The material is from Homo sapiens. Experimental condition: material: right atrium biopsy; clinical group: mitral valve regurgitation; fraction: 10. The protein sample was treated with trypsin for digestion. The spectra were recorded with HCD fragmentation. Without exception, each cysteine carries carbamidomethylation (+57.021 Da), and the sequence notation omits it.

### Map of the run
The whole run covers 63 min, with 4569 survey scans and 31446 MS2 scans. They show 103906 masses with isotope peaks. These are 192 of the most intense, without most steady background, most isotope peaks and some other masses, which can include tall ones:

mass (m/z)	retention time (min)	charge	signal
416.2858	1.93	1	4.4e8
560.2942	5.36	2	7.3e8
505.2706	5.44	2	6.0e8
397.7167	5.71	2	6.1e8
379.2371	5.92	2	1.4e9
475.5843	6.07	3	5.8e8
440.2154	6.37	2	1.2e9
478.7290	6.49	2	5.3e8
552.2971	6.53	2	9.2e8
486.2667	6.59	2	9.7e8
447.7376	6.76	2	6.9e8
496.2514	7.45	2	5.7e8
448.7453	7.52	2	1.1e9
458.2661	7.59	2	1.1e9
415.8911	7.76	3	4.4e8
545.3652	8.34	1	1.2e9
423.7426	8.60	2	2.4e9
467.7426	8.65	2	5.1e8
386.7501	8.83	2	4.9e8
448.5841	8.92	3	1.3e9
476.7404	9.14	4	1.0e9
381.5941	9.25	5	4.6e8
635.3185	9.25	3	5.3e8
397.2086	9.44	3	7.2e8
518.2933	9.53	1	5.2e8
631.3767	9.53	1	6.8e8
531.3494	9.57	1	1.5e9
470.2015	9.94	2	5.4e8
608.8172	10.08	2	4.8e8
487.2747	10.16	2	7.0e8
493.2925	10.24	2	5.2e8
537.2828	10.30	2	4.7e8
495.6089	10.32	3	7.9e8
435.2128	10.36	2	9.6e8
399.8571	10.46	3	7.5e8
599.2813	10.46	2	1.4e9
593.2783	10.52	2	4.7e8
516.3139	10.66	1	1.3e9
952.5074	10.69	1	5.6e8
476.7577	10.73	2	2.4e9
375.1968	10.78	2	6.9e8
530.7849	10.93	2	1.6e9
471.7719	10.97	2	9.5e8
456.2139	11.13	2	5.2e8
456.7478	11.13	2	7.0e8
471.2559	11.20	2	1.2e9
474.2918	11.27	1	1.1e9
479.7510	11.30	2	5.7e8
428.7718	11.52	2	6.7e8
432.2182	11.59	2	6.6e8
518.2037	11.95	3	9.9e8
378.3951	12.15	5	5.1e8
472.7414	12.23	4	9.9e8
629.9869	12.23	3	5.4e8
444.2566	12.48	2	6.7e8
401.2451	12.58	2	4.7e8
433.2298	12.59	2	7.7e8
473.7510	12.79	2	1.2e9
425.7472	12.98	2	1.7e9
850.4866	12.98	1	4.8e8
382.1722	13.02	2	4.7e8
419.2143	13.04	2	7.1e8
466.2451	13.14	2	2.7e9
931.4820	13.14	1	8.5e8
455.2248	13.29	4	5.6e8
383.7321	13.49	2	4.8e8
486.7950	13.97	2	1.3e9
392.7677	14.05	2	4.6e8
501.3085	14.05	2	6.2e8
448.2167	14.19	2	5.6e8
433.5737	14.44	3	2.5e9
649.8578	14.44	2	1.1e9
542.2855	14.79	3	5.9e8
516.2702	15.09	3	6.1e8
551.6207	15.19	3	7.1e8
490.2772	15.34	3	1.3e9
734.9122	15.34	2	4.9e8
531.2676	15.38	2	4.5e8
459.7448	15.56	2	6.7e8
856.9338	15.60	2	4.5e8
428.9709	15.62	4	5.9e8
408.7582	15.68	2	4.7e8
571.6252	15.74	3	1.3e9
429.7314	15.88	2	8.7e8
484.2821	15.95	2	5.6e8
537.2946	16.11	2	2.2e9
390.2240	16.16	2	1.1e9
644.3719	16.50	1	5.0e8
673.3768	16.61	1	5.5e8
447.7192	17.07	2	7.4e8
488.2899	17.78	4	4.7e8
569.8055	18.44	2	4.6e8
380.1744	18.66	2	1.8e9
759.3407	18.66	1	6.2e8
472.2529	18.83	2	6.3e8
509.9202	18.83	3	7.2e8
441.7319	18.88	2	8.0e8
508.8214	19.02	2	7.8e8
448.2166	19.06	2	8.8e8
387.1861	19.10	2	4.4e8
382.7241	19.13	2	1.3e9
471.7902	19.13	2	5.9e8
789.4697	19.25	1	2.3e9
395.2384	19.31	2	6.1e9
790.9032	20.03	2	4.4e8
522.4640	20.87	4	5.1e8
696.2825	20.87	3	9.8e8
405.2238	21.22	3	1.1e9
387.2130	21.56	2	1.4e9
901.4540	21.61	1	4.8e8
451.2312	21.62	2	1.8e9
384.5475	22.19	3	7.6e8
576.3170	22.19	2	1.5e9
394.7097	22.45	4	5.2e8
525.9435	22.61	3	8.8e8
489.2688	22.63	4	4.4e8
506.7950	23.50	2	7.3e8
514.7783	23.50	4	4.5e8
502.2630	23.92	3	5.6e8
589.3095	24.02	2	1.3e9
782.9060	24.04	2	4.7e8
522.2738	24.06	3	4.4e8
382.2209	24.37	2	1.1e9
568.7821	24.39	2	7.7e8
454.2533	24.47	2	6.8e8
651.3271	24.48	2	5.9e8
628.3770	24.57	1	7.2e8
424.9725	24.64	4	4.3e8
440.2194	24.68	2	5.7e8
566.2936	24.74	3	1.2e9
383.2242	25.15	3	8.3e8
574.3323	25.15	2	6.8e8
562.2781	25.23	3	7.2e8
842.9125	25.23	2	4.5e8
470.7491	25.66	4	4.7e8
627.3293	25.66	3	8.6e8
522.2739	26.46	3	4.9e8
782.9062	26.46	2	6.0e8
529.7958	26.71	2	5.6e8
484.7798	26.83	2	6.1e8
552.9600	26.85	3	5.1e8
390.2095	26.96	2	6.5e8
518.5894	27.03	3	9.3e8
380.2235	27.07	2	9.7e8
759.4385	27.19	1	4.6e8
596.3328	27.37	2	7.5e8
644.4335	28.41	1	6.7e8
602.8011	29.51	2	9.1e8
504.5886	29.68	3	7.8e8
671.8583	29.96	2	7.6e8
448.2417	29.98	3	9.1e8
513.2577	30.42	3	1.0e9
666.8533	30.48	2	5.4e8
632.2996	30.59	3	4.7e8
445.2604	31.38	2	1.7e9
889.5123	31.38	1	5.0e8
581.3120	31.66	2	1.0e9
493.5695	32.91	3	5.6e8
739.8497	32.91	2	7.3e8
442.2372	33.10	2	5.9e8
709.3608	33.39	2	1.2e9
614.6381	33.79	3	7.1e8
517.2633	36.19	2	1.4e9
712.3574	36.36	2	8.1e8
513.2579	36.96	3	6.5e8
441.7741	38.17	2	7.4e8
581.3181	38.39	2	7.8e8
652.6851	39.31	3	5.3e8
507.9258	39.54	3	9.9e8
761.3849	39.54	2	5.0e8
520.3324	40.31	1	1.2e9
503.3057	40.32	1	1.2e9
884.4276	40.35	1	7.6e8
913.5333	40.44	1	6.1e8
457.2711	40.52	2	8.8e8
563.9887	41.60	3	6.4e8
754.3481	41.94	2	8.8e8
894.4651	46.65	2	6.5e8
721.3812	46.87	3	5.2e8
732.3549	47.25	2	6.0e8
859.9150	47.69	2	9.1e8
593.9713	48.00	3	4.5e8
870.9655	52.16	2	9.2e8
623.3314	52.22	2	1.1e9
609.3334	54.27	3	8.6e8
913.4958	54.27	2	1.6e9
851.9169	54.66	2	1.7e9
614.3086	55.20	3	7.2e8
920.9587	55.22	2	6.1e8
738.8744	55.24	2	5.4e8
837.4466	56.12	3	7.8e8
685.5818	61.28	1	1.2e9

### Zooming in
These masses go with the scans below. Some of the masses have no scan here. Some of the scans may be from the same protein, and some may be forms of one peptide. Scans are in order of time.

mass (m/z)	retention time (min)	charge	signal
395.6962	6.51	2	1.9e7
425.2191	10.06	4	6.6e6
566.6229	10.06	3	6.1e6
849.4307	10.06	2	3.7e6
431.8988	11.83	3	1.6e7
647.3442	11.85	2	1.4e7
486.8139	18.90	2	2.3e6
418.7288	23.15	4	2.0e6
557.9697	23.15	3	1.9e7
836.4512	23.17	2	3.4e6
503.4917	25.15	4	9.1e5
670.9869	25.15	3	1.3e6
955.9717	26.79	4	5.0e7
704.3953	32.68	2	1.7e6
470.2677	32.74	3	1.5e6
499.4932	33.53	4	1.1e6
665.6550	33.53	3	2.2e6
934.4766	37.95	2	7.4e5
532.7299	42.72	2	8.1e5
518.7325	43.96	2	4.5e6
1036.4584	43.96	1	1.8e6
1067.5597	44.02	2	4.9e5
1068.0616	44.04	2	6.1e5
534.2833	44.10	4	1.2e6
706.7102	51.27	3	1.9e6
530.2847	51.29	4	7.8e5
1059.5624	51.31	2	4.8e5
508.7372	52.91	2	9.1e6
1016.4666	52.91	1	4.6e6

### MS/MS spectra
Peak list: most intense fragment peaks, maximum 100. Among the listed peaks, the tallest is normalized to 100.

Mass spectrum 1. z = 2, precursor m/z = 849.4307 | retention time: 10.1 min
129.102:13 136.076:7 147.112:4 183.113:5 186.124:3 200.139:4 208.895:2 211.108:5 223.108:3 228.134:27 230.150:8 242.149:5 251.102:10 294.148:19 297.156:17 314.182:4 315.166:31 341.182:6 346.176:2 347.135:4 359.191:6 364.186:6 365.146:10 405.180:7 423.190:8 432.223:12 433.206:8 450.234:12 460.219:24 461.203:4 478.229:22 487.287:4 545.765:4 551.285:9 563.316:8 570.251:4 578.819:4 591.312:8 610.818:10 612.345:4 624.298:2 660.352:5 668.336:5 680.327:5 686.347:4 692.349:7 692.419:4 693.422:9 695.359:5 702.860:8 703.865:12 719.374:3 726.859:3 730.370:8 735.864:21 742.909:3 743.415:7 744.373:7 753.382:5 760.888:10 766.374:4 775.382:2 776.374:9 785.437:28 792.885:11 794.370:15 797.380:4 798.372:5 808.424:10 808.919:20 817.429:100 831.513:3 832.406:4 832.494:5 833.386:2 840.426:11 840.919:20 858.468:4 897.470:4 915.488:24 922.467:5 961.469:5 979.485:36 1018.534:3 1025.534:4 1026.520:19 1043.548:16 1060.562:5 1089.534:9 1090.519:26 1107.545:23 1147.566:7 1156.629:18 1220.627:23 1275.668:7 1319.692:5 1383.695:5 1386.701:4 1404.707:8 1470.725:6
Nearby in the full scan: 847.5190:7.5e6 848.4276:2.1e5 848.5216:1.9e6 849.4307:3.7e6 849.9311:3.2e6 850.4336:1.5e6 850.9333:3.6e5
Putative IDs:
  LNSYIQGKNEKEM[Oxidation]K	0.99
Source protein: Heme-binding protein 2 (HEBP2, Q9Y5Z4)
Identified fragments: 129.10: y1-H2O, 136.08: immonium Y, 147.11: y1, 186.12: GK internal, 200.14: a2, 211.11: b2-NH3, 223.11: SY-CO internal, 228.13: b2, 230.15: y2-CH4SO, 242.15: IQ internal, 251.10: SY internal, 294.15: y2, 297.16: b3-H2O, 314.18: QGK internal, 315.17: b3, 346.18: SYI-H2O internal, 347.14: NSY-H2O internal, 359.19: y3-CH4SO, 364.19: SYI internal, 365.15: NSY internal, 405.18: y3-H2O, 423.19: y3, 450.23: a4, 460.22: b4-H2O, 461.20: b4-NH3, 478.23: b4, 487.29: y4-CH4SO, 545.77: y9-NH3++, 551.29: y4, 563.32: a5, 578.82: y10-CH4SO++, 591.31: b5, 610.82: y10++, 660.35: y11-CH4SO++, 680.33: y5, 692.35: y11++, 702.86: b12++, 703.87: y12-CH4SO++, 719.37: b6, 726.86: y12-H2O++, 730.37: y6-CH4SO, 735.86: y12++, 760.89: y13-CH4SO++, 776.37: b13++, 792.89: y13++, 794.37: y6, 817.43: precursor-CH4SO++, 840.43: precursor-H2O++, 840.92: precursor-NH3++, 858.47: y7-CH4SO, 915.49: y8-CH4SO, 922.47: y7, 961.47: y8-H2O, 979.49: y8, 1018.53: b9, 1043.55: y9-CH4SO, 1089.53: y9-H2O, 1090.52: y9-NH3, 1107.55: y9, 1147.57: b10, 1156.63: y10-CH4SO, 1220.63: y10, 1275.67: b11, 1319.69: y11-CH4SO, 1383.70: y11, 1386.70: b12-H2O, 1404.71: b12, 1470.73: y12

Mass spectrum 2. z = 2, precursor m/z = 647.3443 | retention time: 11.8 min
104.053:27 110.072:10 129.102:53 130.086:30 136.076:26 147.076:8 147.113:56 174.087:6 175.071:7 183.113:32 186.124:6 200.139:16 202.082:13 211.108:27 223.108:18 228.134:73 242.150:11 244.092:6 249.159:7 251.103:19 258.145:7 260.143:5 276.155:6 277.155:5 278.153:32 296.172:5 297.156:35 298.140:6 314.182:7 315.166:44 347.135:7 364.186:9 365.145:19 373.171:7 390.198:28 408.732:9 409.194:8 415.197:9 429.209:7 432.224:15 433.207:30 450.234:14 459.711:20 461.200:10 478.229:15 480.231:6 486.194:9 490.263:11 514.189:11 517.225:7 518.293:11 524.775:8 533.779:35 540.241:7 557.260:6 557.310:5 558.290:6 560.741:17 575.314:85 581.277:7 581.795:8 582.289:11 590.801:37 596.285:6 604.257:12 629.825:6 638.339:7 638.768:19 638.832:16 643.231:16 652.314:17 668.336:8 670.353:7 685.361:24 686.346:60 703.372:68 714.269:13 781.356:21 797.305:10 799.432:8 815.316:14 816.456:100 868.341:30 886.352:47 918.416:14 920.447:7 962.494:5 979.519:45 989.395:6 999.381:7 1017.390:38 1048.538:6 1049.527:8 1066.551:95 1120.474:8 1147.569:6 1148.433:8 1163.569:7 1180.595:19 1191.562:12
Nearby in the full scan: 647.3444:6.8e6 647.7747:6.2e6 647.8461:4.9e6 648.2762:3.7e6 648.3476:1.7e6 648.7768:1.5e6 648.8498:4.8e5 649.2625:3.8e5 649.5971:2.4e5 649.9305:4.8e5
Compared with scan 1, this peptide measures about 404.17 Da lighter. Recurring here: that scan's b2, b3, b4, b10 and y1. Moved by the same mass: that scan's y5 to 276.16 (y2 here), y6 to 390.20 (y3 here), y7 to 518.29 (y4 here), y8 to 575.31 (y5 here), y9 to 703.37 (y6 here).
Putative IDs:
  LNSYIQGKNEK	0.99
Source protein: Heme-binding protein 2 (HEBP2, Q9Y5Z4)
Identified fragments: 129.10: y1-H2O, 130.09: y1-NH3, 136.08: immonium Y, 147.11: y1, 174.09: NS-CO internal, 186.12: GK internal, 200.14: a2, 202.08: NS internal, 211.11: b2-NH3, 223.11: SY-CO internal, 228.13: b2, 242.15: IQ internal, 244.09: NE internal, 249.16: YI-CO internal, 251.10: SY internal, 258.15: y2-H2O, 276.16: y2, 277.16: YI internal, 297.16: b3-H2O, 298.14: b3-NH3, 314.18: QGK internal, 315.17: b3, 347.14: NSY-H2O internal, 364.19: SYI internal, 365.15: NSY internal, 373.17: y3-NH3, 390.20: y3, 408.73: y7++, 429.21: GKNE internal, 450.23: a4, 461.20: b4-NH3, 478.23: b4, 490.26: y8++, 518.29: y4, 524.78: y9-H2O++, 533.78: y9++, 558.29: y5-NH3, 575.31: y5, 581.80: y10-H2O++, 582.29: y10-NH3++, 590.80: y10++, 638.34: precursor-H2O++, 638.83: precursor-NH3++, 685.36: y6-H2O, 686.35: y6-NH3, 703.37: y6, 799.43: y7-NH3, 816.46: y7, 962.49: y8-NH3, 979.52: y8, 1048.54: y9-H2O, 1049.53: y9-NH3, 1066.55: y9, 1147.57: b10, 1163.57: y10-NH3, 1180.60: y10
Likely co-fragmented peptide: SSSDHEATAMMK, 2+, precursor 647.77. Ions: 175.07: b2, 278.15: y2, 409.19: y3, 480.23: y4, 514.19: b5, 581.28: y5, 643.23: b6, 652.31: y6, 714.27: b7, 781.36: y7, 815.32: b8, 886.35: b9, 918.42: y8, 1017.39: b10, 1120.47: y10, 1148.43: b11

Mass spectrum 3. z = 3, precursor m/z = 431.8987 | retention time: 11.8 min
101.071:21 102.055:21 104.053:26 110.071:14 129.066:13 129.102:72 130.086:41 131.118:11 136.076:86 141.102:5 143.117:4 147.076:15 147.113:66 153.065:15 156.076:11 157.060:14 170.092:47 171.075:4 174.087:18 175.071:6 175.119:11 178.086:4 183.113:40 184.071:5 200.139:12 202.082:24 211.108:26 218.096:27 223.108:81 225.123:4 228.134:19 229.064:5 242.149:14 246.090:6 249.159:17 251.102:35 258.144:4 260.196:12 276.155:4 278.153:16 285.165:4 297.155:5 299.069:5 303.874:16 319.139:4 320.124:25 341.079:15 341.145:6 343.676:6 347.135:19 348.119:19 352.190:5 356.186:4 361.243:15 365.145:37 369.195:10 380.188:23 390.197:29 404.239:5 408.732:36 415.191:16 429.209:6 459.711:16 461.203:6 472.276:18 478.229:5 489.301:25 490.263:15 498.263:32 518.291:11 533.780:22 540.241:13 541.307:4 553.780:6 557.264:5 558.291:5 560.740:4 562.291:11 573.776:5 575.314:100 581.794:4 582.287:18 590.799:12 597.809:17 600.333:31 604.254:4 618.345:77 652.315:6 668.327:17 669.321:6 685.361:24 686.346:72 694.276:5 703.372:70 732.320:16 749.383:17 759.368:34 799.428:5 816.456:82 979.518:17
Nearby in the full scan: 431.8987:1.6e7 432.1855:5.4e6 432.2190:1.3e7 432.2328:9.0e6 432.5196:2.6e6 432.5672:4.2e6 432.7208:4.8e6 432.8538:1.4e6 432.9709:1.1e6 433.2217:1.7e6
The same neutral mass as scan 2, at another charge and at about the same time. The peaks in common include that scan's y5, y6, y7, y7++, y8, y8++, y9++ and y10++.
Putative IDs:
  LNSYIQGKNEK	0.99
Source protein: Heme-binding protein 2 (HEBP2, Q9Y5Z4)
Identified fragments: 101.07: immonium Q, 102.06: immonium E, 129.10: y1-H2O, 130.09: y1-NH3, 136.08: immonium Y, 147.11: y1, 174.09: NS-CO internal, 184.07: NS-H2O internal, 200.14: a2, 202.08: NS internal, 211.11: b2-NH3, 223.11: SY-CO internal, 228.13: b2, 242.15: IQ internal, 251.10: SY internal, 258.14: y2-H2O, 276.16: y2, 297.16: b3-H2O, 343.68: y6-NH3++, 347.14: NSY-H2O internal, 352.19: y6++, 356.19: y9+++, 365.15: NSY internal, 390.20: y3, 408.73: y7++, 429.21: GKNE internal, 461.20: b4-NH3, 478.23: b4, 490.26: y8++, 518.29: y4, 533.78: y9++, 558.29: y5-NH3, 575.31: y5, 581.79: y10-H2O++, 582.29: y10-NH3++, 590.80: y10++, 685.36: y6-H2O, 686.35: y6-NH3, 703.37: y6, 759.37: b7-NH3, 799.43: y7-NH3, 816.46: y7, 979.52: y8
Likely co-fragmented peptide: NMEQTIK, 2+, precursor 432.22. Ions: 246.09: b2, 260.20: y2, 361.24: y3, 489.30: y4, 618.35: y5, 749.38: y6

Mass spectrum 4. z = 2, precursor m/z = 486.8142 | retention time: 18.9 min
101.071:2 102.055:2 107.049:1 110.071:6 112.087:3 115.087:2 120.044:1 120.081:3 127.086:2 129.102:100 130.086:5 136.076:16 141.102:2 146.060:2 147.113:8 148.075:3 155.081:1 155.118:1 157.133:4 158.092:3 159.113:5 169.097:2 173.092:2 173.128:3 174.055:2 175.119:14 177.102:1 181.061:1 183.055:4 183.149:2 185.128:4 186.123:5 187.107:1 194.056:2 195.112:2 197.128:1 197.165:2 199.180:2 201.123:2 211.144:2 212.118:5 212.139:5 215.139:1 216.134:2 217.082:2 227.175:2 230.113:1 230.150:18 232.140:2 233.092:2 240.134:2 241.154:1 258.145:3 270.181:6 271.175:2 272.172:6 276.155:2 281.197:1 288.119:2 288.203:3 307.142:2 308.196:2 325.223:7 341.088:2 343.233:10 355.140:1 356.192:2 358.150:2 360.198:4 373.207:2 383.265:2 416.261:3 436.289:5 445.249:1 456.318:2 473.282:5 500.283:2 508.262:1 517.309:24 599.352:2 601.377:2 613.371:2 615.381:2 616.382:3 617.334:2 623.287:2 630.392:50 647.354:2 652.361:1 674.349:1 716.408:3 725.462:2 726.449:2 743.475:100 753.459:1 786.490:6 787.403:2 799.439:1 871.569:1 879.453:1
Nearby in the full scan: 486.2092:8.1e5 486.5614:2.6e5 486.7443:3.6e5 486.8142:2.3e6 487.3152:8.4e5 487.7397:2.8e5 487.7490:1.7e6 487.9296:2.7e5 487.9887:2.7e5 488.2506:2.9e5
Putative IDs:
  TKLITQLR	0.99
Source protein: Golgin subfamily A member 4 (GOLGA4, Q13439)
Identified fragments: 101.07: immonium Q, 112.09: immonium R-NH3, 158.09: y1-NH3, 175.12: y1, 197.13: IT-H2O internal, 199.18: LI-CO internal, 212.14: b2-H2O, 215.14: IT internal, 227.18: LI internal, 230.11: TQ internal, 230.15: b2, 270.18: b5-H2O++, 271.18: y2-NH3, 288.20: y2, 325.22: b3-H2O, 343.23: b3, 416.26: y3, 436.29: y7++, 456.32: b4, 500.28: y4-NH3, 517.31: y4, 613.37: y5-NH3, 630.39: y5, 725.46: y6-H2O, 726.45: y6-NH3, 743.48: y6, 871.57: y7

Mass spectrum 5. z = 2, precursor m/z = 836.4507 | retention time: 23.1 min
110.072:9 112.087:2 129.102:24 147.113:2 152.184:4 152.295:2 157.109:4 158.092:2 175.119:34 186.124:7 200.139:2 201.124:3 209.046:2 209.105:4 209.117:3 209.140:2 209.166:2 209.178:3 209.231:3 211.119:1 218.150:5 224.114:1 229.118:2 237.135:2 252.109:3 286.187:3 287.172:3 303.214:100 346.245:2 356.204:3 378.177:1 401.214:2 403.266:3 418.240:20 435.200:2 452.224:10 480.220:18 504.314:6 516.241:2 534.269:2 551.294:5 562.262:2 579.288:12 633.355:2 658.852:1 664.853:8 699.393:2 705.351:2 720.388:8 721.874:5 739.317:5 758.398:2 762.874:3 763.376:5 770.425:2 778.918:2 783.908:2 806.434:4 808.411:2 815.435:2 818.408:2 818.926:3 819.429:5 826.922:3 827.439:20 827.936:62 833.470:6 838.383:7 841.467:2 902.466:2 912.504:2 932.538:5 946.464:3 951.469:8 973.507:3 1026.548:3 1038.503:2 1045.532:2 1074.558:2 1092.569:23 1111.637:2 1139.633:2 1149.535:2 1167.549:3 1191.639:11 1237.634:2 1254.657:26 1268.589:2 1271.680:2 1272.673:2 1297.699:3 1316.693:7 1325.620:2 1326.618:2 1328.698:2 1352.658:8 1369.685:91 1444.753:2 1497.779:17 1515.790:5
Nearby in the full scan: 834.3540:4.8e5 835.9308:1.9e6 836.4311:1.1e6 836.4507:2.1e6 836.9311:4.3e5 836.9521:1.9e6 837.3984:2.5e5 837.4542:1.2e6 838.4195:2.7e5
Putative IDs:
  RAQPFVAAANIDDKR	0.99
Source protein: Isoform 2 of PDZ and LIM domain protein 3 (PDLIM3, Q53GG5-2) (or a close relative)
Identified fragments: 112.09: immonium R-NH3, 157.11: y1-H2O, 158.09: y1-NH3, 175.12: y1, 201.12: ID-CO internal, 211.12: b2-NH3, 229.12: ID internal, 286.19: y2-NH3, 303.21: y2, 356.20: b3, 401.21: y3-NH3, 418.24: y3, 516.24: y4-NH3, 658.85: y12++, 699.39: b6, 758.40: y14++, 770.43: b7, 827.44: precursor-H2O++, 827.94: precursor-NH3++, 841.47: b8, 902.47: y8, 912.50: b9, 973.51: y9, 1026.55: b10, 1111.64: a11, 1139.63: b11, 1237.63: b12-NH3, 1254.66: b12, 1316.69: y12, 1352.66: b13-NH3, 1369.69: b13, 1444.75: y13, 1497.78: b14, 1515.79: y14

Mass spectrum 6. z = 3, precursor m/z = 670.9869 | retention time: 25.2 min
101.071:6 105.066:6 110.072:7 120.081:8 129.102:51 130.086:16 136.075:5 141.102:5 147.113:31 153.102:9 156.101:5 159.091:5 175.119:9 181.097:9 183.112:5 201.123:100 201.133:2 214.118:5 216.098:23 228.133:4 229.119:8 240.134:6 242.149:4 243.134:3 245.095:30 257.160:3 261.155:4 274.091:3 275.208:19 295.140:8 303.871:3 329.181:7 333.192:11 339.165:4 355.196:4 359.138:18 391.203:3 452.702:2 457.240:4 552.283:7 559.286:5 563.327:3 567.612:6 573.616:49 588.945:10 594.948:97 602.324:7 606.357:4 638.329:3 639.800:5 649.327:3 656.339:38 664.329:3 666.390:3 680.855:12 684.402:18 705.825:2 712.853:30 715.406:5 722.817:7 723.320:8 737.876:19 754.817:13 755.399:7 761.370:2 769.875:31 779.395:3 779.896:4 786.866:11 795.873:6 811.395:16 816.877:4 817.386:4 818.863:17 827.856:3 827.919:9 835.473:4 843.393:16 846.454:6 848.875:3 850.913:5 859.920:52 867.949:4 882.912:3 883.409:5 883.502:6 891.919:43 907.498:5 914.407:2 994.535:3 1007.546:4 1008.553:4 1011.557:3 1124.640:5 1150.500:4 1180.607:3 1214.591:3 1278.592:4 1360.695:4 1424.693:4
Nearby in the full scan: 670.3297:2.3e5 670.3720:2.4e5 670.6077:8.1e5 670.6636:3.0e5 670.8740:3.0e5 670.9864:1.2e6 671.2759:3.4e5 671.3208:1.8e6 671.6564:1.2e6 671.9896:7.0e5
Putative IDs:
  DIPM[Oxidation]NPM[Oxidation]CIYRSPEKK	0.99
Source protein: Antithrombin-III (SERPINC1, P01008)
Identified fragments: 129.10: y1-H2O, 130.09: y1-NH3, 136.08: immonium Y, 147.11: y1, 201.12: a2, 229.12: b2, 242.15: y4-H2O++, 275.21: y2, 355.20: PEK internal, 359.14: PM[Oxidation]N internal, 594.95: y14+++, 664.33: y10++, 680.86: y11-CH4SO++, 712.85: y11++, 737.88: y12-CH4SO++, 769.88: y12++, 811.40: y13-CH4SO++, 843.39: y13++, 859.92: y14-CH4SO++, 882.91: y14-H2O++, 883.41: y14-NH3++, 891.92: y14++, 907.50: y7, 1180.61: y9, 1360.70: y11-CH4SO, 1424.69: y11

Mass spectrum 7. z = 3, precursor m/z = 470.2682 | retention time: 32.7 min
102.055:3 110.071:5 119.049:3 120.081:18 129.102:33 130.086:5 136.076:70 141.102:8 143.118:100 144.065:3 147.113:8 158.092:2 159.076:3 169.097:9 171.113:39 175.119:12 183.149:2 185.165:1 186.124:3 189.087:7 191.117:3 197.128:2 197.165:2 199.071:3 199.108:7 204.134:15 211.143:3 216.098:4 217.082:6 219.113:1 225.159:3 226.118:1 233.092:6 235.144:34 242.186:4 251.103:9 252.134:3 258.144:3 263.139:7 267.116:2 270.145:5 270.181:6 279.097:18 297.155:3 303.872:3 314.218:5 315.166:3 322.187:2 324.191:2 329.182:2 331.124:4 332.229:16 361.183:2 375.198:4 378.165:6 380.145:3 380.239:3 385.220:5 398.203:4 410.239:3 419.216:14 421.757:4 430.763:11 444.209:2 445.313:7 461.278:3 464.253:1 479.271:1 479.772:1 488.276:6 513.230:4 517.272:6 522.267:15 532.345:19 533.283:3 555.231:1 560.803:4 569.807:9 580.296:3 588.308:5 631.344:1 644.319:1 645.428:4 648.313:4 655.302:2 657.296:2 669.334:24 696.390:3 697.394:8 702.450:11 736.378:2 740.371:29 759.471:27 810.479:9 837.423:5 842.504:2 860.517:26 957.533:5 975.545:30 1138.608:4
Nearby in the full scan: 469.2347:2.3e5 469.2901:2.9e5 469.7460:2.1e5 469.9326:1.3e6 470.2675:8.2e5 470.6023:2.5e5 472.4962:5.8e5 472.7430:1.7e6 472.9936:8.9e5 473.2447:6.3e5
Putative IDs:
  GIVYDTGGLSIKGK isolated at M+1	0.99
Source protein: Probable aminopeptidase NPEPL1 (NPEPL1, Q8NDH3)
Identified fragments: 129.10: y1-H2O, 130.09: y1-NH3, 136.08: immonium Y, 143.12: a2, 147.11: y1, 159.08: TG internal, 171.11: b2, 186.12: y2-H2O, 189.09: DT-CO internal, 199.07: DT-H2O internal, 204.13: y2, 216.10: TGG internal, 217.08: DT internal, 235.14: VY-CO internal, 242.19: a3, 251.10: YD-CO internal, 258.14: GLS internal, 263.14: VY internal, 270.18: b3, 279.10: YD internal, 314.22: y3-H2O, 315.17: GGLS internal, 329.18: TGGL internal, 331.12: DTGG internal, 332.23: y3, 378.17: VYD internal, 380.15: YDT internal, 380.24: y8++, 421.76: y9-H2O++, 430.76: y9++, 445.31: y4, 464.25: precursor-NH3+++, 479.27: y10-H2O++, 479.77: y10-H2O++ isotope, 488.28: y10++, 532.35: y5, 560.80: y11-H2O++, 569.81: y11++, 631.34: b13++, 645.43: y6, 702.45: y7, 759.47: y8, 842.50: y9-H2O, 860.52: y9, 957.53: y10-H2O, 975.55: y10, 1138.61: y11

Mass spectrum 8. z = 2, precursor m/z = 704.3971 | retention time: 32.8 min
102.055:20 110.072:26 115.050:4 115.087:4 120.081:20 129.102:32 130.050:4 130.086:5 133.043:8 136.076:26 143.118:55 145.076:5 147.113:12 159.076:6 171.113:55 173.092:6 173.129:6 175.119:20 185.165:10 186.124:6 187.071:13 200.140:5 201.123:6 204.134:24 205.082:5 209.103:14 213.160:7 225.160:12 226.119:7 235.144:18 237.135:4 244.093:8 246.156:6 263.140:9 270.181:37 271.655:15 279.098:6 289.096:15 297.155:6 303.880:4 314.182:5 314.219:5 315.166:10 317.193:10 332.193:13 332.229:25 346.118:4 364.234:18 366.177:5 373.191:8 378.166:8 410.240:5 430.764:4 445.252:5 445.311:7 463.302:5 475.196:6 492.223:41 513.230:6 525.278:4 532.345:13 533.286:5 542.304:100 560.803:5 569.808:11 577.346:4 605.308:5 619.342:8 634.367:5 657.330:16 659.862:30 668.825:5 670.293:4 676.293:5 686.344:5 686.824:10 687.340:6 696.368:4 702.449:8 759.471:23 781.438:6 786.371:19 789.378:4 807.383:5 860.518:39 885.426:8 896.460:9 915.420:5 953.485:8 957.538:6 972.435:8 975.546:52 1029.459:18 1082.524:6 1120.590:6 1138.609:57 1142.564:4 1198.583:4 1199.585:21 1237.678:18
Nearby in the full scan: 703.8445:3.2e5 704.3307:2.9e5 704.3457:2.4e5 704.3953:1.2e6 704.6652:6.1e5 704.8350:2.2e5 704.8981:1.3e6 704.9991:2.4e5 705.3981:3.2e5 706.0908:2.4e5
Putative IDs:
  GIVYDTGGLSIKGK	0.99
Source protein: Probable aminopeptidase NPEPL1 (NPEPL1, Q8NDH3)
Identified fragments: 129.10: y1-H2O, 130.09: y1-NH3, 136.08: immonium Y, 143.12: a2, 147.11: y1, 171.11: b2, 186.12: y2-H2O, 204.13: y2, 270.18: b3, 314.22: y3-H2O, 315.17: GGLS internal, 332.23: y3, 378.17: VYD internal, 430.76: y9++, 445.31: y4, 532.35: y5, 560.80: y11-H2O++, 569.81: y11++, 619.34: y12++, 702.45: y7, 759.47: y8, 860.52: y9, 957.54: y10-H2O, 975.55: y10, 1120.59: y11-H2O, 1138.61: y11, 1237.68: y12

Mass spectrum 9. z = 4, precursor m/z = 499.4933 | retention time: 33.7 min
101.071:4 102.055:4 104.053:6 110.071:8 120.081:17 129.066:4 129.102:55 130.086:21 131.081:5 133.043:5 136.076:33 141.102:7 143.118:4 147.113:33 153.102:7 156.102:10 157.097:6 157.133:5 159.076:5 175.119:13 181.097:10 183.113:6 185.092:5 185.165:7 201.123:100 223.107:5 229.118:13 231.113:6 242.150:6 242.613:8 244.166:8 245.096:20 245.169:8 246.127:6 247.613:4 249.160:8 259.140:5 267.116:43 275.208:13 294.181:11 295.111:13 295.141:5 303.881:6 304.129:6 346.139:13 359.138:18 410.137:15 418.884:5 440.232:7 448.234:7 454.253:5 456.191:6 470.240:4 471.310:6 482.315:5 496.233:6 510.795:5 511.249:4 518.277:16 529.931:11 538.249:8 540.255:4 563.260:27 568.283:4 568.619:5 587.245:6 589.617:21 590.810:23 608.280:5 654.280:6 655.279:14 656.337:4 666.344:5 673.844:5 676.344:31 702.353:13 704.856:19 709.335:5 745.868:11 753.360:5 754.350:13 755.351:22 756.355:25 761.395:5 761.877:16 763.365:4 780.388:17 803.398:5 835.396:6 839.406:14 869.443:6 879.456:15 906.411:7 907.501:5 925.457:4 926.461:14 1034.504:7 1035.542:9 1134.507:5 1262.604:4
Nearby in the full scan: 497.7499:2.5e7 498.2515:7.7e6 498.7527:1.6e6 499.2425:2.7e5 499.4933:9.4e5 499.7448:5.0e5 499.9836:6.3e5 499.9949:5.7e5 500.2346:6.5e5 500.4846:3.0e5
Compared with scan 6, the neutral mass is about 15.99 Da lighter. Recurring here: that scan's b2, y1, y2 and y7. Shifted by that mass, divided by the ion's charge: scan 6's y10++ to 656.34, y11++ to 704.86, y12++ to 761.88, y13++ to 835.40, y14+++ to 589.62.
Putative IDs:
  DIPM[Oxidation]NPMCIYRSPEKK	0.99
Source protein: Antithrombin-III (SERPINC1, P01008)
Identified fragments: 102.06: immonium E, 104.05: immonium M, 129.10: y1-H2O, 130.09: y1-NH3, 133.04: immonium C(cam), 136.08: immonium Y, 147.11: y1, 201.12: a2, 229.12: b2, 242.15: y4-H2O++, 275.21: y2, 359.14: PM[Oxidation]N internal, 454.25: y7++, 456.19: PM[Oxidation]NP internal, 470.24: y11+++, 510.80: y8++, 587.25: b5, 589.62: y14+++, 590.81: y9++, 656.34: y10++, 704.86: y11++, 753.36: y12-NH3++, 761.88: y12++, 803.40: y13-CH4SO++, 835.40: y13++, 907.50: y7

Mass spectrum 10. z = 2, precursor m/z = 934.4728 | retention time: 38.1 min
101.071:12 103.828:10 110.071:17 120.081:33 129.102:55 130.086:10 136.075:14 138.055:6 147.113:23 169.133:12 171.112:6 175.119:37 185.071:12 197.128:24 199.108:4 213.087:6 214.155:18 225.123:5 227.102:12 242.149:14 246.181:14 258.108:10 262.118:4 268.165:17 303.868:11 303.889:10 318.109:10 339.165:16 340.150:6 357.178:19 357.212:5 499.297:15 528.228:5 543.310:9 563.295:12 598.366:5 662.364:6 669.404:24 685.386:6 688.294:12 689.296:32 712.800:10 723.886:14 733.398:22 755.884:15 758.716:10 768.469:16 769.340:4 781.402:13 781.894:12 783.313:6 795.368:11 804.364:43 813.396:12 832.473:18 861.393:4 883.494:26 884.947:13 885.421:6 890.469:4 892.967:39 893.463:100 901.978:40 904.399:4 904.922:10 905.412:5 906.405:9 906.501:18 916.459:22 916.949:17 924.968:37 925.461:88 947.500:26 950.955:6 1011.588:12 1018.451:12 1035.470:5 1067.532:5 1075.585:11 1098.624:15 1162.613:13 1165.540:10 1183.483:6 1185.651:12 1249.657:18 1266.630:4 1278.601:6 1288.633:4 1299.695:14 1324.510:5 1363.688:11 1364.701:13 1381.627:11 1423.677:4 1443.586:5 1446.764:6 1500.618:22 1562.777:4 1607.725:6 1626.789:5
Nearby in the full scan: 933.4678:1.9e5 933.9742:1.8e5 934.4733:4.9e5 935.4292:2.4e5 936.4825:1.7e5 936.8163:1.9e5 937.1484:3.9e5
Putative IDs:
  QLDFNSSKDVAVM[Oxidation]QLR isolated at M+1	0.99
Source protein: Coatomer subunit alpha (COPA, P53621)
Identified fragments: 101.07: a1, 120.08: immonium F, 175.12: y1, 214.16: a2, 225.12: b2-NH3, 242.15: b2, 339.17: b3-H2O, 340.15: b3-NH3, 357.18: b3, 499.30: y4-CH4SO, 563.30: y4, 598.37: y5-CH4SO, 662.36: y5, 669.40: y6-CH4SO, 688.29: b6-NH3, 689.30: b6-NH3 isotope, 723.89: y13-CH4SO++, 733.40: y6, 755.88: y13++, 768.47: y7-CH4SO, 781.40: y14-CH4SO++, 813.40: y14++, 832.47: y7, 883.49: y8-CH4SO, 924.97: precursor-H2O++, 925.46: precursor-NH3++, 947.50: y8, 1011.59: y9-CH4SO, 1018.45: b9-NH3, 1035.47: b9, 1075.59: y9, 1098.62: y10-CH4SO, 1162.61: y10, 1185.65: y11-CH4SO, 1249.66: y11, 1299.70: y12-CH4SO, 1363.69: y12, 1364.70: y12 isotope, 1446.76: y13-CH4SO

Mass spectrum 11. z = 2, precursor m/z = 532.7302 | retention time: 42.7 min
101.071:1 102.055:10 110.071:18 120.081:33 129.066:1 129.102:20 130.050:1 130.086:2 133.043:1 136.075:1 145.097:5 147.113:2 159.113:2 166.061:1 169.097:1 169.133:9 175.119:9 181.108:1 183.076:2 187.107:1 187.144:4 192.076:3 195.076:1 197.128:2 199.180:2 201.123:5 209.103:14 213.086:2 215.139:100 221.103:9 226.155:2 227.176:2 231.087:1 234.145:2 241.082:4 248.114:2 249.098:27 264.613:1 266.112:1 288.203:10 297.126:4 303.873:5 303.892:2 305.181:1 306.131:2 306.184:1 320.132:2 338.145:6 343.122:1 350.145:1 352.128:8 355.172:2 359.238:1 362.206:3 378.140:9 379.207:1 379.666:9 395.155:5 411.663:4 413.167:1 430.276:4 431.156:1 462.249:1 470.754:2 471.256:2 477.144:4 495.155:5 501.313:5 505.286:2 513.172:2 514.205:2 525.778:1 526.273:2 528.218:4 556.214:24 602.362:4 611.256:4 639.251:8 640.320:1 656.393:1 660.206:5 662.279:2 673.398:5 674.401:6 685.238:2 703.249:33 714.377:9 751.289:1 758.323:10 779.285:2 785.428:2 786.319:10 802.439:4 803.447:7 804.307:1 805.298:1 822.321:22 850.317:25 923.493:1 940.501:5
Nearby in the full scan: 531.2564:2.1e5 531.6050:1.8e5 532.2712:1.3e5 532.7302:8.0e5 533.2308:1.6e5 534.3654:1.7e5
Putative IDs:
  AHEW[Dioxidation]M[Oxidation]FPV	0.90
Source protein: Branched-chain-amino-acid aminotransferase, mitochondrial (BCAT2, O15382)
Identified fragments: 102.06: immonium E, 110.07: immonium H, 120.08: immonium F, 181.11: a2, 197.13: y2-H2O, 209.10: b2, 215.14: y2, 320.13: b3-H2O, 338.15: b3, 343.12: b5-H2O++, 352.13: b5++, 362.21: y3, 477.14: EW[Dioxidation]M[Oxidation]-H2O internal, 495.16: EW[Dioxidation]M[Oxidation] internal, 528.22: a4, 556.21: b4, 639.25: b5-CH4SO, 685.24: b5-H2O, 703.25: b5, 786.32: b6-CH4SO, 822.32: a6, 850.32: b6

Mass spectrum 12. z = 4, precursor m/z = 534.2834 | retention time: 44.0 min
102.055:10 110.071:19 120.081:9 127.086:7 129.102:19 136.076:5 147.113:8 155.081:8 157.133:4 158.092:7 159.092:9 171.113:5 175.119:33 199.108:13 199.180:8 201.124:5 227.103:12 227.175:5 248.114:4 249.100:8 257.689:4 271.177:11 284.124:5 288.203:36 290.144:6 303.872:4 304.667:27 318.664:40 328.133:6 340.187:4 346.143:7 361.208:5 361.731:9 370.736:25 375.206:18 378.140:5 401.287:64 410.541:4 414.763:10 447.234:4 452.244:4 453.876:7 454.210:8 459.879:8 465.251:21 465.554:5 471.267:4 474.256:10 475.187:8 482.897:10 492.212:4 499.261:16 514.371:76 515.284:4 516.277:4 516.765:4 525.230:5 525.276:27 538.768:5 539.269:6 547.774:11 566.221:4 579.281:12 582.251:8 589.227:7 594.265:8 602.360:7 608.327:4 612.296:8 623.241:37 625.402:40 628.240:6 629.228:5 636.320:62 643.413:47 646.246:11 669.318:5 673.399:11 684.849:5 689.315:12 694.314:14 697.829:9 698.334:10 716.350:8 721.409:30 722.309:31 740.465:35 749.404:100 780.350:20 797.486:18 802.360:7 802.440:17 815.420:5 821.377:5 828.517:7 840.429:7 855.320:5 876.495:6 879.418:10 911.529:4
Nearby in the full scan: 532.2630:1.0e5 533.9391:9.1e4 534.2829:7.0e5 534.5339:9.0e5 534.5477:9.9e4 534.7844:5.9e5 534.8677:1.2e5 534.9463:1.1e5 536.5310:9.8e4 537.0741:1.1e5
Putative IDs:
  DRNLHIPTM[Oxidation]ENGPELILR	0.99
Source protein: Branched-chain-amino-acid aminotransferase, mitochondrial (BCAT2, O15382)
Identified fragments: 102.06: immonium E, 110.07: immonium H, 127.09: GP-CO internal, 155.08: GP internal, 158.09: y1-NH3, 171.11: PT-CO internal, 175.12: y1, 199.11: PT internal, 199.18: LI-CO internal, 227.10: PE internal, 227.18: LI internal, 257.69: y4++, 271.18: y2-NH3, 284.12: GPE internal, 288.20: y2, 318.66: b5++, 328.13: PTM[Oxidation]-H2O internal, 340.19: PEL internal, 346.14: PTM[Oxidation] internal, 361.73: y6-H2O++, 370.74: y6++, 375.21: b6++, 401.29: y3, 465.25: b8-H2O++, 465.55: b12+++, 471.27: a4, 474.26: b8++, 475.19: PTM[Oxidation]E internal, 499.26: b4, 514.37: y4, 538.77: b9-H2O++, 539.27: b9-H2O++ isotope, 547.77: b9++, 589.23: PTM[Oxidation]EN internal, 608.33: a5, 612.30: b10++, 625.40: y5-H2O, 636.32: b5, 643.41: y5, 646.25: PTM[Oxidation]ENG internal, 669.32: b11++, 684.85: y12-NH3++, 689.32: b12-NH3++, 697.83: b12++, 698.33: b12++ isotope, 721.41: a6, 740.47: y6, 749.40: b6, 797.49: y7, 802.36: b14-NH3++, 911.53: y8

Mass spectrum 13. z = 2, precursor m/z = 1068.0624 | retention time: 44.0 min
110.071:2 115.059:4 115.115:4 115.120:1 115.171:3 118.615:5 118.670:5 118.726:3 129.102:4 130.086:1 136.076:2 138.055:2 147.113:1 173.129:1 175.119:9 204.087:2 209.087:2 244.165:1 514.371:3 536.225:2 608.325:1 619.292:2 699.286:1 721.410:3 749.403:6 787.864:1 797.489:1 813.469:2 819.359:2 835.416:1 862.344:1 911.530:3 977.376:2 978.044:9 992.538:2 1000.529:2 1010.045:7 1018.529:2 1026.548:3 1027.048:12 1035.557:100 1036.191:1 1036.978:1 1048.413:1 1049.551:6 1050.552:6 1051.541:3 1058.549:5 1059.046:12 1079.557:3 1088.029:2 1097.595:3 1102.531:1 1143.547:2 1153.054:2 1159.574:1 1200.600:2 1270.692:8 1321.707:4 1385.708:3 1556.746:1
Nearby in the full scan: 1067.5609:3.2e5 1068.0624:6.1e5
Putative IDs:
  DRNLHIPTM[Oxidation]ENGPELILR isolated at M+1	0.80
Source protein: Branched-chain-amino-acid aminotransferase, mitochondrial (BCAT2, O15382), if the peptide is right
Identified fragments: 110.07: immonium H, 175.12: y1, 514.37: y4, 619.29: b5-NH3, 721.41: a6, 749.40: b6, 797.49: y7, 911.53: y8, 978.04: y17-CH4SO++, 1010.05: y17++, 1035.56: precursor-CH4SO++, 1058.55: precursor-H2O++, 1059.05: precursor-NH3++, 1321.71: y12-CH4SO, 1385.71: y12, 1556.75: b14-CH4SO

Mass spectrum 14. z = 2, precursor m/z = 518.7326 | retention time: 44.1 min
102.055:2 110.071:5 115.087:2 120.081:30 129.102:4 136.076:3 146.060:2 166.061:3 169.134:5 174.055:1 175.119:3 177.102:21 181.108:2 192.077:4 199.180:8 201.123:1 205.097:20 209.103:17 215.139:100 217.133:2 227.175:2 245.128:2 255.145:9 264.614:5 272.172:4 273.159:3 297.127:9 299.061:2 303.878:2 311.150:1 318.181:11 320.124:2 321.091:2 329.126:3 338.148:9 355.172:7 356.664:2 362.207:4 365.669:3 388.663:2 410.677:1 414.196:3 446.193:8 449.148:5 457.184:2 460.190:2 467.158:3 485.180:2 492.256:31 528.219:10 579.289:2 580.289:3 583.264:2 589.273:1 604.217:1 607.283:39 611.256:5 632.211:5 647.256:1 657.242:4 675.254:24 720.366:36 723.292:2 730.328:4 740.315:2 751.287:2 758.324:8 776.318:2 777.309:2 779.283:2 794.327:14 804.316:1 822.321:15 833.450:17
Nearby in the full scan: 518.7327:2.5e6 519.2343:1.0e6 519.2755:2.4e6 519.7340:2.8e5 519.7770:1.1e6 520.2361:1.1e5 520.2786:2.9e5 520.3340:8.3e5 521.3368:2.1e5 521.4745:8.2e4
Against scan 11, this peptide measures about 28.00 Da lighter. Shared peaks include scan 11's b2, b3, y2 and y3. Moved by the same mass: scan 11's b4 to 528.22, b5 to 675.25, b6 to 822.32.
Putative IDs:
  AHEW[Trp->Kynurenin]M[Oxidation]FPV	0.90
Source protein: Branched-chain-amino-acid aminotransferase, mitochondrial (BCAT2, O15382)
Identified fragments: 102.06: immonium E, 110.07: immonium H, 120.08: immonium F, 181.11: a2, 209.10: b2, 215.14: y2, 217.13: FP-CO internal, 245.13: FP internal, 264.61: b4++, 320.12: EW[Trp->Kynurenin] internal, 329.13: b5-H2O++, 338.15: b3, 362.21: y3, 449.15: EW[Trp->Kynurenin]M[Oxidation]-H2O internal, 457.18: HEW[Trp->Kynurenin] internal, 460.19: b7++, 467.16: EW[Trp->Kynurenin]M[Oxidation] internal, 528.22: b4, 604.22: HEW[Trp->Kynurenin]M[Oxidation] internal, 611.26: b5-CH4SO, 647.26: a5, 657.24: b5-H2O, 675.25: b5, 758.32: b6-CH4SO, 794.33: a6, 804.32: b6-H2O, 822.32: b6

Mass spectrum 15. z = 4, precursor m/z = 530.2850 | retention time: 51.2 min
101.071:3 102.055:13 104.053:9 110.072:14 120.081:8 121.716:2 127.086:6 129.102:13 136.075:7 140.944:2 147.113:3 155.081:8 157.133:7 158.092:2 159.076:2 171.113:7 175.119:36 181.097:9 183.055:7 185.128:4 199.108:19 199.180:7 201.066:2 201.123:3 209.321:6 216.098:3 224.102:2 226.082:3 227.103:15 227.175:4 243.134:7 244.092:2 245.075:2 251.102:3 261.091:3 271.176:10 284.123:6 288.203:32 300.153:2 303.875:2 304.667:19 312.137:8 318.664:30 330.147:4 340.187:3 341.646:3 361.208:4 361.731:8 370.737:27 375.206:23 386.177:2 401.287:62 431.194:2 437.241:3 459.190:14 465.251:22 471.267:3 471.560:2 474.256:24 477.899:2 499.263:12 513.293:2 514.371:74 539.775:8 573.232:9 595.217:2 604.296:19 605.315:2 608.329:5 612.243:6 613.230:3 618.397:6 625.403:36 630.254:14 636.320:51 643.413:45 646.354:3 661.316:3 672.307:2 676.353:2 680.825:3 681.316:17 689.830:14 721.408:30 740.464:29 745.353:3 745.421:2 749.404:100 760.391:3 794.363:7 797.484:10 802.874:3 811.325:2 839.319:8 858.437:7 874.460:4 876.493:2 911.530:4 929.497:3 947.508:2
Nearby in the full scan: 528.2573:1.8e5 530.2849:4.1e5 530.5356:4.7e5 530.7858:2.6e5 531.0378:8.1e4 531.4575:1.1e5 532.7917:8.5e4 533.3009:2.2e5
Relative to scan 12, the neutral mass is about 15.99 Da lighter. Shared peaks include that scan's y2, y3, y4, y5, y6, y6++, y7 and y8. Shifted by that mass, divided by the ion's charge: scan 12's b9++ to 539.78, b10++ to 604.30, b11++ to 661.32, b12++ to 689.83.
Putative IDs:
  DRNLHIPTMENGPELILR	0.99
Source protein: Branched-chain-amino-acid aminotransferase, mitochondrial (BCAT2, O15382)
Identified fragments: 102.06: immonium E, 104.05: immonium M, 110.07: immonium H, 127.09: GP-CO internal, 155.08: GP internal, 158.09: y1-NH3, 171.11: PT-CO internal, 175.12: y1, 181.10: PT-H2O internal, 199.11: PT internal, 199.18: LI-CO internal, 216.10: EN-CO internal, 226.08: EN-H2O internal, 227.10: PE internal, 227.18: LI internal, 243.13: EL internal, 244.09: EN internal, 261.09: ME internal, 271.18: y2-NH3, 284.12: GPE internal, 288.20: y2, 312.14: PTM-H2O internal, 318.66: b5++, 330.15: PTM internal, 340.19: PEL internal, 361.73: y6-H2O++, 370.74: y6++, 375.21: b6++, 386.18: b3, 401.29: y3, 459.19: PTME internal, 465.25: b8-H2O++, 471.27: a4, 474.26: b8++, 499.26: b4, 514.37: y4, 539.78: b9++, 573.23: PTMEN internal, 604.30: b10++, 608.33: a5, 625.40: y5-H2O, 630.25: PTMENG internal, 636.32: b5, 643.41: y5, 661.32: b11++, 676.35: y12-H2O++, 680.83: b12-H2O++, 681.32: b12-NH3++, 689.83: b12++, 721.41: a6, 740.46: y6, 749.40: b6, 794.36: b14-NH3++, 797.48: y7, 802.87: b14++, 911.53: y8, 929.50: b8-H2O, 947.51: b8

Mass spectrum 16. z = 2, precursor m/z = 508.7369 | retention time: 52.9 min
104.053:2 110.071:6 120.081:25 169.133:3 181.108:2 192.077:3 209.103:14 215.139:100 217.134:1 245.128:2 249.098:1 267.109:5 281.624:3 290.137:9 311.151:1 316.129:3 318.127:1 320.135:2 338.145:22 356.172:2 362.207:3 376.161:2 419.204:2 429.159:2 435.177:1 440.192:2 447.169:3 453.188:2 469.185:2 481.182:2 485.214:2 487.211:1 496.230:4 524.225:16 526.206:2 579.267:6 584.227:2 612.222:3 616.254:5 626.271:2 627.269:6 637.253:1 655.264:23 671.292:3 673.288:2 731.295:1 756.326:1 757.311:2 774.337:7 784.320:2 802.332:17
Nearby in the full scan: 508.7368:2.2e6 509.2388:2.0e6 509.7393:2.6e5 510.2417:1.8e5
Compared with scan 14, the neutral mass is about 19.99 Da lighter. The peaks in common include that scan's b2, b3, y2 and y3. Moved by the same mass: scan 14's b5 to 655.26, b6 to 802.33.
Putative IDs:
  AHEWMFPV	0.98
Source protein: Branched-chain-amino-acid aminotransferase, mitochondrial (BCAT2, O15382)
Identified fragments: 104.05: immonium M, 110.07: immonium H, 120.08: immonium F, 181.11: a2, 209.10: b2, 215.14: y2, 217.13: FP-CO internal, 245.13: FP internal, 249.10: HE-H2O internal, 267.11: HE internal, 316.13: EW internal, 318.13: WM internal, 320.14: b3-H2O, 338.15: b3, 362.21: y3, 429.16: EWM-H2O internal, 435.18: HEW-H2O internal, 447.17: EWM internal, 453.19: HEW internal, 496.23: a4, 524.23: b4, 584.23: HEWM internal, 627.27: a5, 637.25: b5-H2O, 655.26: b5, 774.34: a6, 784.32: b6-H2O, 802.33: b6

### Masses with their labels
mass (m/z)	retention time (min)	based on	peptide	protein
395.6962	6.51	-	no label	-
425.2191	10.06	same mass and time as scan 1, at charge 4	LNSYIQGKNEKEM[Oxidation]K	HEBP2
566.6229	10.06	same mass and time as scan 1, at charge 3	LNSYIQGKNEKEM[Oxidation]K	HEBP2
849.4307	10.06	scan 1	LNSYIQGKNEKEM[Oxidation]K	HEBP2
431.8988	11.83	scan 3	LNSYIQGKNEK	HEBP2
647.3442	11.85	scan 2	LNSYIQGKNEK	HEBP2
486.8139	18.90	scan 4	TKLITQLR	GOLGA4
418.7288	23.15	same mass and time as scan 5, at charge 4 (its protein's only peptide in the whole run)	RAQPFVAAANIDDKR	PDLIM3 (or a close relative) (rests on one peptide)
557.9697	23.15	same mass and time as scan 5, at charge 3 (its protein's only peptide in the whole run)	RAQPFVAAANIDDKR	PDLIM3 (or a close relative) (rests on one peptide)
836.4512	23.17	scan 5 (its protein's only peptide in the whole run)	RAQPFVAAANIDDKR	PDLIM3 (or a close relative) (rests on one peptide)
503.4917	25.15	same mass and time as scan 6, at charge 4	DIPM[Oxidation]NPM[Oxidation]CIYRSPEKK	SERPINC1
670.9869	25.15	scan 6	DIPM[Oxidation]NPM[Oxidation]CIYRSPEKK	SERPINC1
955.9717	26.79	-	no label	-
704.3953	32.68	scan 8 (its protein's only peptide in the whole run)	GIVYDTGGLSIKGK	NPEPL1 (rests on one peptide)
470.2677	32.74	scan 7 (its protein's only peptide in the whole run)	GIVYDTGGLSIKGK isolated at M+1	NPEPL1 (rests on one peptide)
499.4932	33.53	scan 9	DIPM[Oxidation]NPMCIYRSPEKK	SERPINC1
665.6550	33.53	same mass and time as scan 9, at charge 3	DIPM[Oxidation]NPMCIYRSPEKK	SERPINC1
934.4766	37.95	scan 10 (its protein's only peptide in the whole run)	QLDFNSSKDVAVM[Oxidation]QLR isolated at M+1	COPA (rests on one peptide)
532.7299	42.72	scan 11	AHEW[Dioxidation]M[Oxidation]FPV	BCAT2
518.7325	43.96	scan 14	AHEW[Trp->Kynurenin]M[Oxidation]FPV	BCAT2
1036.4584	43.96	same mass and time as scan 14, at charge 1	AHEW[Trp->Kynurenin]M[Oxidation]FPV	BCAT2
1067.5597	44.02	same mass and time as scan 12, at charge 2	DRNLHIPTM[Oxidation]ENGPELILR	BCAT2
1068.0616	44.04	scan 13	DRNLHIPTM[Oxidation]ENGPELILR isolated at M+1 (uncertain)	BCAT2, if the peptide is right
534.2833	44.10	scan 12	DRNLHIPTM[Oxidation]ENGPELILR	BCAT2
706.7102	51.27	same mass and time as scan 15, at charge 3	DRNLHIPTMENGPELILR	BCAT2
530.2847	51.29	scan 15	DRNLHIPTMENGPELILR	BCAT2
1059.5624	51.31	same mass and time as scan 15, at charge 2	DRNLHIPTMENGPELILR	BCAT2
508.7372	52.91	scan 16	AHEWMFPV	BCAT2
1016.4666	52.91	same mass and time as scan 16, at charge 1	AHEWMFPV	BCAT2

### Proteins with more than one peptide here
- Scans 1, 2 and 3: 2 peptides of Heme-binding protein 2 (HEBP2, Q9Y5Z4). These scans cover residues 69-82 of its 205 residues.
- Scans 11, 12, 14, 15 and 16: 2 peptides of Branched-chain-amino-acid aminotransferase, mitochondrial (BCAT2, O15382). These scans cover residues 354-371 and 385-392 of its 392 residues. Scan 13 may belong here too.